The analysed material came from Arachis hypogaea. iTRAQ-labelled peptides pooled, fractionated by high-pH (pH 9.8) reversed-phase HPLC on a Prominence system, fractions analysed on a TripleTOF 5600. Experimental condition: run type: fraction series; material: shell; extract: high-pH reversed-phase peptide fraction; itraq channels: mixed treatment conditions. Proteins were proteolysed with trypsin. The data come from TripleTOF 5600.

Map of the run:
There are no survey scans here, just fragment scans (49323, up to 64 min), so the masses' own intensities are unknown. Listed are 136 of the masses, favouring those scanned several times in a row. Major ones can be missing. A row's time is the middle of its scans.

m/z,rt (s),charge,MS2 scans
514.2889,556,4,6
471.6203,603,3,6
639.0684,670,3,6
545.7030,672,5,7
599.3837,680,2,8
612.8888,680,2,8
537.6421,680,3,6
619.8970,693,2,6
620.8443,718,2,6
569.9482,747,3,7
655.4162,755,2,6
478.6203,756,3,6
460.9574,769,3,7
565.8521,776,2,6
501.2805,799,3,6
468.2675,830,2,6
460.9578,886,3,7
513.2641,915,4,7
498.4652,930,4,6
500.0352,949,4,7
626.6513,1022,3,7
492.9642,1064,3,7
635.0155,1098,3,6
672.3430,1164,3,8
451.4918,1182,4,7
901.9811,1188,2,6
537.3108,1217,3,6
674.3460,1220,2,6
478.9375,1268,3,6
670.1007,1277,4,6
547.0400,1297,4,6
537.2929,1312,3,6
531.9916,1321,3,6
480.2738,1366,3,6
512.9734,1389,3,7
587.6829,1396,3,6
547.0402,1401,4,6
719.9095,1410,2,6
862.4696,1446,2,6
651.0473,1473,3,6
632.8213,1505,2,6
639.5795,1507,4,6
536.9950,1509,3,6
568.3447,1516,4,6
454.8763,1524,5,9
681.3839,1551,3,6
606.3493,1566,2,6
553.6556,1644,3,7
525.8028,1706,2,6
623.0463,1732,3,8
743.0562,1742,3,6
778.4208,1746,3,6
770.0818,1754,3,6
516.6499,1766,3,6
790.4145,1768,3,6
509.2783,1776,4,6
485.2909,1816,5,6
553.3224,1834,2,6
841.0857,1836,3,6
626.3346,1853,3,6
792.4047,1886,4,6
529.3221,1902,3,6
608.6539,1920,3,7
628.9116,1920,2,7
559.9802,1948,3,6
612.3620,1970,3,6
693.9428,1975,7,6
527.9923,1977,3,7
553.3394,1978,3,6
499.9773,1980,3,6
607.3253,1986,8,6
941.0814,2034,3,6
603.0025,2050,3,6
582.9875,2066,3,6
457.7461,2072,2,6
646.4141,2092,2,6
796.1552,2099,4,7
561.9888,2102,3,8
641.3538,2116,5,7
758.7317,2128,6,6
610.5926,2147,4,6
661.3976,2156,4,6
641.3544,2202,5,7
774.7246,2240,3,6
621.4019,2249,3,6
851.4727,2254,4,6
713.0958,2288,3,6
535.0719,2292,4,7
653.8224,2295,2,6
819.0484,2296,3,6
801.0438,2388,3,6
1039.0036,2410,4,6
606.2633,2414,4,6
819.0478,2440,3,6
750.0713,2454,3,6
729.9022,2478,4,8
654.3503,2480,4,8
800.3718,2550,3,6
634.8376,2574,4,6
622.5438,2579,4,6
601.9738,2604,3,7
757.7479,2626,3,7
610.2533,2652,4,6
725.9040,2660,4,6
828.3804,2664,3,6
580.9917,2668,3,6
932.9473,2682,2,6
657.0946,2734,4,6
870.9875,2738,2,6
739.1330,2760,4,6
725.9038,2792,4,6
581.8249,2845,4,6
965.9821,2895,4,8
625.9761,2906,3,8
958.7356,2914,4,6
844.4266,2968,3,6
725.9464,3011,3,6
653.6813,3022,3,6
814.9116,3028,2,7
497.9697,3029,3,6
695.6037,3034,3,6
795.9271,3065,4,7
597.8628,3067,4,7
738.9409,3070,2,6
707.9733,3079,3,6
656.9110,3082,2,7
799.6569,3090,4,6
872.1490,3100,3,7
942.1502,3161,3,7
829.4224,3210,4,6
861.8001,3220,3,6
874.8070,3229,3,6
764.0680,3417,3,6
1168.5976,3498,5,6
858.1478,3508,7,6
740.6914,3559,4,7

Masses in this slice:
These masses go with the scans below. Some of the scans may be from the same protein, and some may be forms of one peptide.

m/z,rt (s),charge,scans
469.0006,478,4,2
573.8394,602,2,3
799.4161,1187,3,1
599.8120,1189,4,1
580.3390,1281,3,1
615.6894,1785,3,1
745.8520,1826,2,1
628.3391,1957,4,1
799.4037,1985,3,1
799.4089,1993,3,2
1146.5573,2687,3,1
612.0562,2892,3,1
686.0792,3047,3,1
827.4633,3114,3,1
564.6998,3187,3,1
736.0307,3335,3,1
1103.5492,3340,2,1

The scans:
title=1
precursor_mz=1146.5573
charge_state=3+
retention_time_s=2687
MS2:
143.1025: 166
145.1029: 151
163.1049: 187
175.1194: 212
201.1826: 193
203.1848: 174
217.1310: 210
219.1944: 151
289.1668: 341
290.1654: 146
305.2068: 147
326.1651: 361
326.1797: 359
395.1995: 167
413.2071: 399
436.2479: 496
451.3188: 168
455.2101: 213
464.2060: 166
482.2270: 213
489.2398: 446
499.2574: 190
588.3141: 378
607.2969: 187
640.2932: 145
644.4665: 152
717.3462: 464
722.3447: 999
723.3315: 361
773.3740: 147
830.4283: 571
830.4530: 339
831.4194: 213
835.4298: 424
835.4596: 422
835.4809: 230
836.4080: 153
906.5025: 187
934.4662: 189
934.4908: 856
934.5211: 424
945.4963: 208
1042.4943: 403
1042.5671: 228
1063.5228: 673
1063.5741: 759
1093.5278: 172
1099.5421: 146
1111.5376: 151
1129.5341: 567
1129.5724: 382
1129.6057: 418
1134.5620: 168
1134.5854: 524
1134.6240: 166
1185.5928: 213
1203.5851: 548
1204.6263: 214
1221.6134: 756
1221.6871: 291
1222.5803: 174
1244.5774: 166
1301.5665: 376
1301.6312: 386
Putative peptide: [iTRAQ8plex]-MGNDLVEASPLDSSATPFGDSPDLEVAENR [high, 99%]
Ion assignments: 175.12 y1 | 289.17 y2 | 436.25 b1 | 489.24 y4 | 588.31 y5 | 717.35 y6 | 722.34 b4 | 773.37 y14++ | 830.43 y7 | 835.43 b5 | 906.50 a6 | 934.49 b6 | 1063.52 b7 | 1111.54 y10-H2O | 1129.53 y10 | 1134.59 b8 | 1203.59 b9-H2O | 1221.61 b9 | 1244.58 y11 | 1301.63 b10-NH3

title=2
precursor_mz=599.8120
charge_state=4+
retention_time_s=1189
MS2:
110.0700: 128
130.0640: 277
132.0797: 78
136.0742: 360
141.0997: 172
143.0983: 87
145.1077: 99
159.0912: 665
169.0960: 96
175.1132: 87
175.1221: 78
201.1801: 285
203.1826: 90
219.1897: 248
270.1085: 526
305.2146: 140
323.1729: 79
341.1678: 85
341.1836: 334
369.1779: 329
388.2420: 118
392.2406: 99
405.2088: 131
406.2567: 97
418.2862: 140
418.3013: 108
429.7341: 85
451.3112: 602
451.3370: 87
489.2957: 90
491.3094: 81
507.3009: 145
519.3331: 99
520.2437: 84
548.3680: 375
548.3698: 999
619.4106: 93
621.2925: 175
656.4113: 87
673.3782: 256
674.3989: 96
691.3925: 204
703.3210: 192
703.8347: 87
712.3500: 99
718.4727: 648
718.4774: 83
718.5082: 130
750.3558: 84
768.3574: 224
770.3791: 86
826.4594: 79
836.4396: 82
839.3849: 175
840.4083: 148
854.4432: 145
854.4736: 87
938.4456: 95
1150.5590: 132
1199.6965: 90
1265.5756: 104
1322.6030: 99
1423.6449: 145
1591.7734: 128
Putative peptide: [iTRAQ8plex]-LTHN[Deamidated]SYEDGTPAWAPK[iTRAQ8plex] [fairly high, 95%]
Ion assignments: 110.07 Imm-H | 136.07 Imm-Y | 159.09 Imm-W | 305.21 tag ion | 418.30 b1 | 429.73 b5++ | 451.31 y1 | 548.37 y2 | 619.41 y3 | 656.41 b3 | 703.32 b10-H2O++ | 703.83 b10-NH3++ | 712.35 b10++ | 1150.56 b7 | 1265.58 b8 | 1322.60 b9 | 1423.64 b10 | 1591.77 b12

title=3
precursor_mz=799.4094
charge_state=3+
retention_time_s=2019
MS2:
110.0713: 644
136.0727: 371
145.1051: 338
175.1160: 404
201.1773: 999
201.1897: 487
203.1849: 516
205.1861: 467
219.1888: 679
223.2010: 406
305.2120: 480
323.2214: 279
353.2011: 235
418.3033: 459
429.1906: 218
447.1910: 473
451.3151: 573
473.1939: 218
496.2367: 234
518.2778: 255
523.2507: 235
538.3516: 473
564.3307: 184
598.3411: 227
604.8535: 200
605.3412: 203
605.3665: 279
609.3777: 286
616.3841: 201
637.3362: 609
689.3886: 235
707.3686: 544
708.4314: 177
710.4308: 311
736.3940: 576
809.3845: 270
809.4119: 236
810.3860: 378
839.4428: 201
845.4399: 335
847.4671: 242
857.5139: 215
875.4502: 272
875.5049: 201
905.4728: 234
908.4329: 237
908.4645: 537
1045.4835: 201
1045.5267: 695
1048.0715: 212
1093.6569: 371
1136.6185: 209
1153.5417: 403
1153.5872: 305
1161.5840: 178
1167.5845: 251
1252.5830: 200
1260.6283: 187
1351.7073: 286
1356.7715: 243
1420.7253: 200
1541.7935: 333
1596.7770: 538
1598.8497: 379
Putative peptide: [iTRAQ8plex]-IEC[Carbamidomethyl]PAYDVVHVGN[Deamidated]GYEIR [high, 98%]
Ion assignments: 110.07 Imm-H | 175.12 y1 | 305.21 tag ion | 418.30 b1 | 523.25 y9++ | 637.34 y5 | 707.37 b3 | 809.38 y7 | 847.47 a5 | 875.45 b5 | 908.43 y8 | 1045.53 y9 | 1153.54 b7 | 1351.71 b9

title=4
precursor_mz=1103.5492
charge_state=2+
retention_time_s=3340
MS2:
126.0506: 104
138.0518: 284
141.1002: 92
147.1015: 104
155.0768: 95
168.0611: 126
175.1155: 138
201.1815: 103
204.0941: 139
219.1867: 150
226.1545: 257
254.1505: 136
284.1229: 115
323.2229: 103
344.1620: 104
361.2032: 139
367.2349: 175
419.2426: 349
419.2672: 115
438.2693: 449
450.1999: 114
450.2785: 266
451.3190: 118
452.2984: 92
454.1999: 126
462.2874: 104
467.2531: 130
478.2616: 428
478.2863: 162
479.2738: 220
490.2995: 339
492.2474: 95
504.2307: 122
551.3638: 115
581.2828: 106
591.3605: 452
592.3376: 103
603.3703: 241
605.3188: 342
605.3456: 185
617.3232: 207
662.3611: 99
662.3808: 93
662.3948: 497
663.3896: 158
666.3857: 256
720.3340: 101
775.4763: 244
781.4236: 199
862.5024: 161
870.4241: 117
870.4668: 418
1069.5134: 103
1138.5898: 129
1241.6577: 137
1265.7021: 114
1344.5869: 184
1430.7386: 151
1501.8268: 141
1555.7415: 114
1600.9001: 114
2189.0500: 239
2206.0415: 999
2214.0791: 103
Putative peptide: [iTRAQ8plex]-NAIC[Carbamidomethyl]VFEQYGDIMWR [fairly high, 90%]
Ion assignments: 175.12 y1 | 361.20 y2 | 490.30 b2 | 492.25 y3 | 603.37 b3 | 605.32 y4 | 1138.59 b7 | 1344.59 y10

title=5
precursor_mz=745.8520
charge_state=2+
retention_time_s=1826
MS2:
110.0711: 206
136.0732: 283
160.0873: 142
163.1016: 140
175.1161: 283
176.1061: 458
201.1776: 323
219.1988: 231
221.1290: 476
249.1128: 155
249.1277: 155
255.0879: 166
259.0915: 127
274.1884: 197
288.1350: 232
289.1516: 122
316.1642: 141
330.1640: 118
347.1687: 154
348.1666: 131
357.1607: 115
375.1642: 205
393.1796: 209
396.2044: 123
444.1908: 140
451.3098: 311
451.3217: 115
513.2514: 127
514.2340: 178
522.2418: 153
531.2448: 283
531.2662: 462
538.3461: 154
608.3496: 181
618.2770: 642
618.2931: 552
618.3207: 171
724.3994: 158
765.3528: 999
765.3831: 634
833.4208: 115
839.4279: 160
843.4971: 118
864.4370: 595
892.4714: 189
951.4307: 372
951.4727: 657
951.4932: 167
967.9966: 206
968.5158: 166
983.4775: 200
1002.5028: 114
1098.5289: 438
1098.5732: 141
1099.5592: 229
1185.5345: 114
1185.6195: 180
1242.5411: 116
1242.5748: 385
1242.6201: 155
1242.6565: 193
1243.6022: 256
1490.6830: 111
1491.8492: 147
Putative peptide: FTGSFSVFSPSGDR [high, 99%]
Ion assignments: 175.12 y1 | 221.13 a2 | 249.13 b2 | 288.14 b3-H2O | 347.17 y3 | 375.16 b4-H2O | 393.18 b4 | 513.25 y5-H2O | 514.23 y5-NH3 | 522.24 b5-H2O | 531.24 y5 | 618.28 y6 | 765.35 y7 | 864.44 y8 | 1098.53 y10 | 1185.53 y11 | 1242.57 y12 | 1490.68 p

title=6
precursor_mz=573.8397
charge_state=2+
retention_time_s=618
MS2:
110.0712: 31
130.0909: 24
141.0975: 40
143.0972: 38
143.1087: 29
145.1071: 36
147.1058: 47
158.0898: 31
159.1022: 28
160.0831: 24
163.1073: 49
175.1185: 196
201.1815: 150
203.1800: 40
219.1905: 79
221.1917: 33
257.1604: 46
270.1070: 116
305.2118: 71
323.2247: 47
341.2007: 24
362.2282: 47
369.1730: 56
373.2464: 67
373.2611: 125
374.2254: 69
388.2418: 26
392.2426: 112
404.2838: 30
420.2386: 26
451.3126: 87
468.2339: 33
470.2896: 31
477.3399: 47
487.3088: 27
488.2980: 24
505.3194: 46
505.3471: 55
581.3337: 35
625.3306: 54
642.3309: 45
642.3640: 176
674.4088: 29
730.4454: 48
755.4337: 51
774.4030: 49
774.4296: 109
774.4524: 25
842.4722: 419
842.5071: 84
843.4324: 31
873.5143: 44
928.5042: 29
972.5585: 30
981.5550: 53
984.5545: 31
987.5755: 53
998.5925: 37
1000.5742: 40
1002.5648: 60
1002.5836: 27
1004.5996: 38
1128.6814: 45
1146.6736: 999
Putative peptide: [iTRAQ8plex]-SLPGDVVR [medium, 65%]
Ion assignments: 158.09 y1-NH3 | 175.12 y1 | 257.16 y2-NH3 | 270.11 int(PGD) | 305.21 tag ion | 369.17 int(PGDV) | 373.26 y3 | 392.24 b1 | 477.34 a2 | 487.31 b2-H2O | 505.32 b2 | 625.33 y6-NH3 | 642.36 y6 | 755.43 y7 | 774.43 b5 | 873.51 b6 | 972.56 b7 | 1146.67 p

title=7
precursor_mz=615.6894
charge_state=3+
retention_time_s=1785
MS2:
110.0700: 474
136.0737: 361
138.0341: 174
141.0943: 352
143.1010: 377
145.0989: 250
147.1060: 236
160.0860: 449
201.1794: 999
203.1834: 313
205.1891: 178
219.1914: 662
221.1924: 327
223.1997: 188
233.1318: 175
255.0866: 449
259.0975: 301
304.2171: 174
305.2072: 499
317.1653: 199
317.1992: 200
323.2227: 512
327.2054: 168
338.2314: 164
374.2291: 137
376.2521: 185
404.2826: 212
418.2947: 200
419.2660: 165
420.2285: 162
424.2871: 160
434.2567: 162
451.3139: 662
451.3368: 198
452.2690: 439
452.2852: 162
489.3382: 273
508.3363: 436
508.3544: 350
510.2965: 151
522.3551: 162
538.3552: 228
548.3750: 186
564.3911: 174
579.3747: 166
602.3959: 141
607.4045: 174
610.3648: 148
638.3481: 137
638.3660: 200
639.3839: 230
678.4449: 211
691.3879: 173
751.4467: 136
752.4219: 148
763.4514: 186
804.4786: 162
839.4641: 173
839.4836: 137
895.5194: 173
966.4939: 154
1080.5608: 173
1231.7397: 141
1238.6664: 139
Putative peptide: [iTRAQ8plex]-FWISGNASAVGK[iTRAQ8plex] [high, 99%]
Ion assignments: 424.29 a1 | 451.31 y1 | 452.29 b1 | 508.34 y2 | 607.40 y3 | 610.36 a2 | 638.37 b2 | 678.44 y4 | 751.45 b3 | 1080.56 b7 | 1238.67 b9

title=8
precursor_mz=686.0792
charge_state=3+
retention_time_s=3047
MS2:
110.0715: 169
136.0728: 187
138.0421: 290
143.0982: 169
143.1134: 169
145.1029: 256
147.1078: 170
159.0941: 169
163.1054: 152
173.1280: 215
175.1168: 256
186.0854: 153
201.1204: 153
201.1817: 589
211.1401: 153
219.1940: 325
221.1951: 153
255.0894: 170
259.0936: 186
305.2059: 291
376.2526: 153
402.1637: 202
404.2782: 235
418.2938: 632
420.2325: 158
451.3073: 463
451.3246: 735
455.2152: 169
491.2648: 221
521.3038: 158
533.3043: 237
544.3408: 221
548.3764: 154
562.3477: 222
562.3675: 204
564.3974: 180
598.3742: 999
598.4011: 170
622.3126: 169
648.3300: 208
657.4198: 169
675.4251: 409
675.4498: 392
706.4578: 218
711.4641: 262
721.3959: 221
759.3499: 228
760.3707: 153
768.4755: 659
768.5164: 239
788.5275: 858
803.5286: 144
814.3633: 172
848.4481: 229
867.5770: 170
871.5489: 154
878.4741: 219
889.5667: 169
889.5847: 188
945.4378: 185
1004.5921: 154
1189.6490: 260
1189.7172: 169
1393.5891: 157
Putative peptide: [iTRAQ8plex]-LGSILTDGQVGIFK[iTRAQ8plex] [high, 98%]
Ion assignments: 402.16 int(TDGQ) | 418.29 b1 | 451.32 y1 | 544.34 b3-H2O | 562.35 b3 | 657.42 b4-H2O | 675.43 b4 | 711.46 y3 | 788.53 b5 | 867.58 y5 | 871.55 b6-H2O | 889.57 b6 | 1004.59 b7

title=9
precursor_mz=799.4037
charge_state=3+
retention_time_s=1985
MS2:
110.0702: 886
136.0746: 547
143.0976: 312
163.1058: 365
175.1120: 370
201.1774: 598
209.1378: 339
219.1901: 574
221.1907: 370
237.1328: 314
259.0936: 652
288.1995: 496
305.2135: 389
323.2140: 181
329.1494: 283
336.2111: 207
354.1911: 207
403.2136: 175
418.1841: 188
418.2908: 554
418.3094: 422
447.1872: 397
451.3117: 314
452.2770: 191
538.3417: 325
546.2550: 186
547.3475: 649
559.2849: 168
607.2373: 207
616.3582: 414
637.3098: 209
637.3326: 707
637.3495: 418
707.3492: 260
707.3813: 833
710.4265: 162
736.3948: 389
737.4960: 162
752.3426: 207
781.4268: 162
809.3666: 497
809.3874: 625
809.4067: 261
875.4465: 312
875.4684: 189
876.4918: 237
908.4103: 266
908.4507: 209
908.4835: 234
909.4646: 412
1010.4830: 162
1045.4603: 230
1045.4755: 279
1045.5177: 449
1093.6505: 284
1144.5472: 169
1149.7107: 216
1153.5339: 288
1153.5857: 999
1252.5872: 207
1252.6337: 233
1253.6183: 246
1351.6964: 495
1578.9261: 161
The same precursor as scan 3. The peaks in common include scan 3's b3, b5, b7, b9, y5, y7, y8 and y9.
Putative peptide: [iTRAQ8plex]-IEC[Carbamidomethyl]PAYDVVHVGN[Deamidated]GYEIR [high, 98%]
Ion assignments: 110.07 Imm-H | 136.07 Imm-Y | 288.20 y2 | 305.21 tag ion | 329.15 int(VGN[Deamidated]G) | 418.29 b1 | 447.19 int(PAYD) | 547.35 b2 | 637.33 y5 | 707.38 b3 | 752.34 y6 | 809.39 y7 | 875.47 b5 | 908.45 y8 | 1045.52 y9 | 1153.53 b7 | 1252.63 b8 | 1351.70 b9

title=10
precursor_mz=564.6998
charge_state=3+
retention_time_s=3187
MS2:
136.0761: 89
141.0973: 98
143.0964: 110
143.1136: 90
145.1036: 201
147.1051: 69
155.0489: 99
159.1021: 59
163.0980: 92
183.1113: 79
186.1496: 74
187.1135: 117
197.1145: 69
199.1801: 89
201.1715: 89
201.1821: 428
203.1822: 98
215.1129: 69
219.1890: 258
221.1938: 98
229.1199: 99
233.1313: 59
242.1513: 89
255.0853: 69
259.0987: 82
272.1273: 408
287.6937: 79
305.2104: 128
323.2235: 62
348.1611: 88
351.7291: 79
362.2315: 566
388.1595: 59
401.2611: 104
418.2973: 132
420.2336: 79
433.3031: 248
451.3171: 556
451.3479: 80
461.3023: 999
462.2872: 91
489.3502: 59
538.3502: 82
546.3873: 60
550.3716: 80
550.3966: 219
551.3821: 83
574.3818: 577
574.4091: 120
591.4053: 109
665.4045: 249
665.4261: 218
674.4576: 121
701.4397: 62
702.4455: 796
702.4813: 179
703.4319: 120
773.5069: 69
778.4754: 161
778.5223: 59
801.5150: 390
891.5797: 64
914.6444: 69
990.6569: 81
Putative peptide: [iTRAQ8plex]-GVLQVLLDVK[iTRAQ8plex] [high, 99%]
Ion assignments: 229.12 int(LD) | 242.15 int(LQ) | 305.21 tag ion | 362.23 b1 | 433.30 a2 | 451.32 y1 | 461.30 b2 | 546.39 a3 | 550.40 y2 | 574.38 b3 | 665.40 y3 | 702.45 b4 | 801.52 b5 | 891.58 y5 | 990.66 y6

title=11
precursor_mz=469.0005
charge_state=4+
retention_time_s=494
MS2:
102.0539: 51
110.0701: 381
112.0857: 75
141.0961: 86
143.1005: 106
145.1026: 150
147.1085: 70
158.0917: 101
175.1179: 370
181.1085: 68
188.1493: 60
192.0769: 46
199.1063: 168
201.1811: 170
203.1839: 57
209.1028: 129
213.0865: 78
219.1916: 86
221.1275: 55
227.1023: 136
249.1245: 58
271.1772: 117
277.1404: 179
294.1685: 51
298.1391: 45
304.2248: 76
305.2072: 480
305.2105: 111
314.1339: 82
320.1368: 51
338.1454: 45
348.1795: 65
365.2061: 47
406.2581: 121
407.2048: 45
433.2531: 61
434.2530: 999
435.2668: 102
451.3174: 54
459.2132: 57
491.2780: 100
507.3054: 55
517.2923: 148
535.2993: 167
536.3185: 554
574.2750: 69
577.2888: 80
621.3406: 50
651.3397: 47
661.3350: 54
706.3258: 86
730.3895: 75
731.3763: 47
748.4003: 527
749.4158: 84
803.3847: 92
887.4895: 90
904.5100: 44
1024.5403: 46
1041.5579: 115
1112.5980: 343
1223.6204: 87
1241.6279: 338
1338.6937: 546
Putative peptide: [iTRAQ8plex]-ETPEAHRPDTFLR [high, 99%]
Ion assignments: 102.05 Imm-E | 110.07 Imm-H | 112.09 Imm-R-NH3 | 158.09 y1-NH3 | 175.12 y1 | 181.11 int(AH-CO) | 199.11 int(TP) | 209.10 int(AH) | 213.09 int(PD) | 221.13 int(TF-CO) | 227.10 int(PE) | 249.12 int(TF) | 271.18 y2-NH3 | 294.17 int(HR) | 298.14 int(PEA) | 305.21 tag ion | 314.13 int(PDT) | 320.14 int(EAH-H2O) | 338.15 int(EAH) | 365.21 int(AHR) | 406.26 a1 | 434.25 b1 | 435.27 y3 | 507.31 a2 | 517.29 b2-H2O | 535.30 b2 | 536.32 y4 | 651.34 y5 | 661.34 y11-NH3++ | 730.39 y6-H2O | 731.38 y6-NH3 | 748.40 y6 | 887.49 y7-NH3 | 904.51 y7 | 1024.54 y8-NH3 | 1041.56 y8 | 1112.60 y9 | 1223.62 y10-H2O | 1241.63 y10 | 1338.69 y11

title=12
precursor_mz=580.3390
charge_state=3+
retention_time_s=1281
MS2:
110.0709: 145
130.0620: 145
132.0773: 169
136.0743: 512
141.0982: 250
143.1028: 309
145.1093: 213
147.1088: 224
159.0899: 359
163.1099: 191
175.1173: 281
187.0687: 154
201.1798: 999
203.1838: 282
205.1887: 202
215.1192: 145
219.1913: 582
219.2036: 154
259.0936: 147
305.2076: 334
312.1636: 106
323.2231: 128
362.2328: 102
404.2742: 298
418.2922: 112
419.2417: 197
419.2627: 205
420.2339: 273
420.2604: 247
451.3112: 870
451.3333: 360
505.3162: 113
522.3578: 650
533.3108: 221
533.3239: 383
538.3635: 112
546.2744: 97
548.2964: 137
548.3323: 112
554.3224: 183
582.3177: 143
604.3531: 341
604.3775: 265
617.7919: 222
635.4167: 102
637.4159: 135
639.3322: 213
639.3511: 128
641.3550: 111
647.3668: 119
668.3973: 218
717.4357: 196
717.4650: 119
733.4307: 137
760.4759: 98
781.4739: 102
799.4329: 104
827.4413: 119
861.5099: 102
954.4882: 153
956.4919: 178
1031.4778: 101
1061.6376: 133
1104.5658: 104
Putative peptide: [iTRAQ8plex]-VEALSGENIAK[iTRAQ8plex] [high, 99%]
Ion assignments: 305.21 tag ion | 404.27 b1 | 451.31 y1 | 505.32 a2 | 522.36 y2 | 533.32 b2 | 604.35 b3 | 717.44 b4 | 1104.57 b8

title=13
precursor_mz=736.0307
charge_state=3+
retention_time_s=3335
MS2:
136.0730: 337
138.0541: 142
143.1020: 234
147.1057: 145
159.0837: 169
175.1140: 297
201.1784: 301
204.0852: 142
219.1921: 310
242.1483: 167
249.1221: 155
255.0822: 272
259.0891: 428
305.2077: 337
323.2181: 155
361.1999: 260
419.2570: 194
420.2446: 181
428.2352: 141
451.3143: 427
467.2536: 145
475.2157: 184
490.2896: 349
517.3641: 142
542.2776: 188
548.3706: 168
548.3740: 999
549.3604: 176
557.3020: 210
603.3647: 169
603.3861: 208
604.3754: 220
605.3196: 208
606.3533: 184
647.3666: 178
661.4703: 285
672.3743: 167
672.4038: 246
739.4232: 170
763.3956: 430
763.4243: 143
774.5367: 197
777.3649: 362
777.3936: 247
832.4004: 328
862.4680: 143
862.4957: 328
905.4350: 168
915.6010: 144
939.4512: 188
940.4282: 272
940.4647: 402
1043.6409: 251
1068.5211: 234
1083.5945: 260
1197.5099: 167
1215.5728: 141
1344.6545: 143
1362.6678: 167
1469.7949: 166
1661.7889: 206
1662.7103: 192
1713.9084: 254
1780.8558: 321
The same neutral mass as scan 4, at another charge and at about the same time. Recurring here: scan 4's b2, b3, y2 and y4.
Putative peptide: [iTRAQ8plex]-NAIC[Carbamidomethyl]VFEQYGDIMWR [high, 99%]
Ion assignments: 136.07 Imm-Y | 361.20 y2 | 419.26 b1 | 475.22 y3-NH3 | 490.29 b2 | 603.36 b3 | 605.32 y4 | 763.40 b4 | 777.36 y6 | 862.47 b5 | 940.43 y7 | 1197.51 y9

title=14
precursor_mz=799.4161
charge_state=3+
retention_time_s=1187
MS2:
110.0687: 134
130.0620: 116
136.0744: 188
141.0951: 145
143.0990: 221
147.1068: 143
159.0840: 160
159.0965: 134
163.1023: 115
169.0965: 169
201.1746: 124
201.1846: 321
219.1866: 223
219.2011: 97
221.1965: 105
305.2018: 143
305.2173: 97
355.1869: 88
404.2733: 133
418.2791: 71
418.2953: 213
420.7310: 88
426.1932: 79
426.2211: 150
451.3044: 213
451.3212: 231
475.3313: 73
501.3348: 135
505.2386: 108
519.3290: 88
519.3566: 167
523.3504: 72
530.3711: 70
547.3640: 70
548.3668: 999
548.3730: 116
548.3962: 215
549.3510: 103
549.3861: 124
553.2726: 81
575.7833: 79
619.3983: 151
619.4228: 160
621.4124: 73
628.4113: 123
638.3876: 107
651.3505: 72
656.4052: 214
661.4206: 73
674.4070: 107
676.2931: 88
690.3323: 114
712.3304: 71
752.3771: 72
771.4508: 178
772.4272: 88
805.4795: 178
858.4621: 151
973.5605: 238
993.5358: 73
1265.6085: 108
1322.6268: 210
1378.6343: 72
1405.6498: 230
Same neutral mass as scan 2, at another charge and at about the same time. Recurring here: that scan's b1, b3, b9, y1, y2 and y3.
Putative peptide: [iTRAQ8plex]-LTHN[Deamidated]SYEDGTPAWAPK[iTRAQ8plex] [fairly high, 95%]
Ion assignments: 110.07 Imm-H | 136.07 Imm-Y | 418.30 b1 | 420.73 b5-H2O++ | 451.32 y1 | 501.33 b2-H2O | 548.37 y2 | 575.78 b7++ | 619.40 y3 | 628.41 a3 | 638.39 b3-H2O | 656.41 b3 | 712.33 b10++ | 805.48 y4 | 858.46 b5 | 973.56 y6 | 1265.61 b8 | 1322.63 b9 | 1405.65 b10-H2O

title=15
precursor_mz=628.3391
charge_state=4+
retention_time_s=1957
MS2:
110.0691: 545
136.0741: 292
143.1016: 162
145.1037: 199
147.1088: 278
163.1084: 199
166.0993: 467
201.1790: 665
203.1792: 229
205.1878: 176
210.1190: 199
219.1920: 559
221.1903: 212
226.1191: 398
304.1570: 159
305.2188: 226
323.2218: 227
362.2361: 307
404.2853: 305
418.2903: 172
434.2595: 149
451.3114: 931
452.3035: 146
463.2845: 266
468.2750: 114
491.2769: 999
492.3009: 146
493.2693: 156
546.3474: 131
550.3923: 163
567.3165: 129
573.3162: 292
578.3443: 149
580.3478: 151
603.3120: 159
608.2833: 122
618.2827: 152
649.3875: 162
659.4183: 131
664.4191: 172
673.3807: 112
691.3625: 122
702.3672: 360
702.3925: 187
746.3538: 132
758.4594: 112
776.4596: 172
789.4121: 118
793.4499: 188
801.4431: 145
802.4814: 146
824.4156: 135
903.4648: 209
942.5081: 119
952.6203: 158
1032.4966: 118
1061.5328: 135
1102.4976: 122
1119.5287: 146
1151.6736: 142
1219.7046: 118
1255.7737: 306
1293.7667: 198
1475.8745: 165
Putative peptide: [iTRAQ8plex]-GEPNSNESPQLFLENVK[iTRAQ8plex] [high, 99%]
Ion assignments: 362.24 b1 | 451.31 y1 | 463.28 a2 | 491.28 b2 | 550.39 y2 | 664.42 y3 | 702.37 b4 | 776.46 y4-NH3 | 789.41 b5 | 903.46 b6 | 1032.50 b7 | 1102.50 b8-NH3 | 1119.53 b8

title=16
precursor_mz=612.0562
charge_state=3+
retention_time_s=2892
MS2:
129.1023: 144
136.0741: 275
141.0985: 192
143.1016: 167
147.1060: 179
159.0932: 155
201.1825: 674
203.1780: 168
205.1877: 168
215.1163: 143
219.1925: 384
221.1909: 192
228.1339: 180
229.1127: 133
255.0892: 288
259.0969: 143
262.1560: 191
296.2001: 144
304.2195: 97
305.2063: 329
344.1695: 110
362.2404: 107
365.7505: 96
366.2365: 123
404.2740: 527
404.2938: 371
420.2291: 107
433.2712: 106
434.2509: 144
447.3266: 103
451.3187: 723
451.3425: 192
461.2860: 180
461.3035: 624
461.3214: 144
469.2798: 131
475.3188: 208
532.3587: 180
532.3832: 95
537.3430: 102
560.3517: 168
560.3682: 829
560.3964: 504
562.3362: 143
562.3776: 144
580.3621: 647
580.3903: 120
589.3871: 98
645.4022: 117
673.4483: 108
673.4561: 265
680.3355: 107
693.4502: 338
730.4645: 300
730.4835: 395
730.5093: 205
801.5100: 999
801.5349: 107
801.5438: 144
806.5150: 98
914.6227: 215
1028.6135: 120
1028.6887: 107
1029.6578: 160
Putative peptide: [iTRAQ8plex]-VGVIGALNLIEK[iTRAQ8plex] [high, 99%]
Ion assignments: 404.27 b1 | 451.32 y1 | 461.30 b2 | 532.38 a3 | 560.37 b3 | 580.36 y2 | 673.46 b4 | 693.45 y3 | 730.48 b5 | 801.51 b6 | 806.52 y4

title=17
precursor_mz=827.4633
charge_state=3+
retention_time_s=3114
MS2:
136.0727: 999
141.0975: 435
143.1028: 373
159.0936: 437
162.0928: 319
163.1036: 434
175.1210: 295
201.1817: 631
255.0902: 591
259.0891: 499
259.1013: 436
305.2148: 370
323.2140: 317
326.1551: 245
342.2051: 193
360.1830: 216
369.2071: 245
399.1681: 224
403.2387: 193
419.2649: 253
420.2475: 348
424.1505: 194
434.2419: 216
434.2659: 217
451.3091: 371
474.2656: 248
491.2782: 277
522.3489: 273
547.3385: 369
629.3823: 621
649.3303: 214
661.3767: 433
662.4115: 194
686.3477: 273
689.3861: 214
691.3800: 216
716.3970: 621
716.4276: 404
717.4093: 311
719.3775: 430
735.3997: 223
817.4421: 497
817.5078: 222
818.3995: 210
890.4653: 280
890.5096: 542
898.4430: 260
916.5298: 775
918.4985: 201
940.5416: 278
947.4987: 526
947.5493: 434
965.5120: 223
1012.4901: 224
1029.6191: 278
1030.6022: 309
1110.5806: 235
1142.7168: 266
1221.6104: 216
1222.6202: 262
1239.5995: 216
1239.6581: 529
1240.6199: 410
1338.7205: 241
Putative peptide: [iTRAQ8plex]-ELNTQGYEVILVTSGAVGLGR [high, 99%]
Ion assignments: 175.12 y1 | 305.21 tag ion | 547.34 b2 | 629.38 y7 | 661.38 b3 | 716.40 y8 | 817.44 y9 | 916.53 y10 | 947.50 b6 | 1029.62 y11 | 1110.58 b7 | 1221.61 b8-H2O | 1222.62 b8-H2O isotope | 1239.60 b8

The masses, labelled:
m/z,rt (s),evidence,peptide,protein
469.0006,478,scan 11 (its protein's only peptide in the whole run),[iTRAQ8plex]-ETPEAHRPDTFLR,coproporphyrinogen oxidase (A0A444YFW7) (rests on one peptide)
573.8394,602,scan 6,[iTRAQ8plex]-SLPGDVVR (uncertain),"RCC1-like domain-containing protein (A0A444Z9K4), if the peptide is right"
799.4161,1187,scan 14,[iTRAQ8plex]-LTHN[Deamidated]SYEDGTPAWAPK[iTRAQ8plex],Dipeptidylpeptidase IV N-terminal domain-containing protein (A0A445BT13)
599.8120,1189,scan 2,[iTRAQ8plex]-LTHN[Deamidated]SYEDGTPAWAPK[iTRAQ8plex],Dipeptidylpeptidase IV N-terminal domain-containing protein (A0A445BT13)
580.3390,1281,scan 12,[iTRAQ8plex]-VEALSGENIAK[iTRAQ8plex],RCC1-like domain-containing protein (A0A444Z9K4)
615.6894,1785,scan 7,[iTRAQ8plex]-FWISGNASAVGK[iTRAQ8plex],Conserved oligomeric Golgi complex subunit 1 (A0A445BGF8)
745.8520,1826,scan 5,FTGSFSVFSPSGDR,Dipeptidylpeptidase IV N-terminal domain-containing protein (A0A445BT13)
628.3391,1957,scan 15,[iTRAQ8plex]-GEPNSNESPQLFLENVK[iTRAQ8plex],a variant or close relative of Dipeptidylpeptidase IV N-terminal domain-containing protein (A0A445BT13)
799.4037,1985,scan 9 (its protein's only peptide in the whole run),[iTRAQ8plex]-IEC[Carbamidomethyl]PAYDVVHVGN[Deamidated]GYEIR,Heme-binding protein (A0A445A3M9) (rests on one peptide)
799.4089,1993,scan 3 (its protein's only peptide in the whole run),[iTRAQ8plex]-IEC[Carbamidomethyl]PAYDVVHVGN[Deamidated]GYEIR,Heme-binding protein (A0A445A3M9) (rests on one peptide)
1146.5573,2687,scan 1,[iTRAQ8plex]-MGNDLVEASPLDSSATPFGDSPDLEVAENR,RCC1-like domain-containing protein (A0A444Z9K4)
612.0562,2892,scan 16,[iTRAQ8plex]-VGVIGALNLIEK[iTRAQ8plex],Dipeptide epimerase (A0A444ZSH0)
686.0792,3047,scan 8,[iTRAQ8plex]-LGSILTDGQVGIFK[iTRAQ8plex],Conserved oligomeric Golgi complex subunit 1 (A0A445BGF8)
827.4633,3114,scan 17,[iTRAQ8plex]-ELNTQGYEVILVTSGAVGLGR,Aspartate/glutamate/uridylate kinase domain-containing protein (A0A445EBI9)
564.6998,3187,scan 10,[iTRAQ8plex]-GVLQVLLDVK[iTRAQ8plex],Conserved oligomeric Golgi complex subunit 1 (A0A445BGF8)
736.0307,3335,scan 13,[iTRAQ8plex]-NAIC[Carbamidomethyl]VFEQYGDIMWR,Amine oxidase (A0A445AXA0)
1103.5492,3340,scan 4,[iTRAQ8plex]-NAIC[Carbamidomethyl]VFEQYGDIMWR,Amine oxidase (A0A445AXA0)

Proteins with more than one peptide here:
- Scans 1 and 12: 2 peptides of RCC1-like domain-containing protein (Ahy_B05g079331, A0A444Z9K4). These scans cover residues 168-178 and 209-238 of its 441 residues. Scan 6 may belong here too.
- Scans 2, 5, 14 and 15: 3 peptides of Dipeptidylpeptidase IV N-terminal domain-containing protein (Ahy_A08g038268, A0A445BT13) or of its close relatives.
- Scans 7, 8 and 10: 3 peptides of Conserved oligomeric Golgi complex subunit 1 (Ahy_A09g042628, A0A445BGF8). These scans cover residues 634-645, 851-860 and 1052-1065 of its 1095 residues.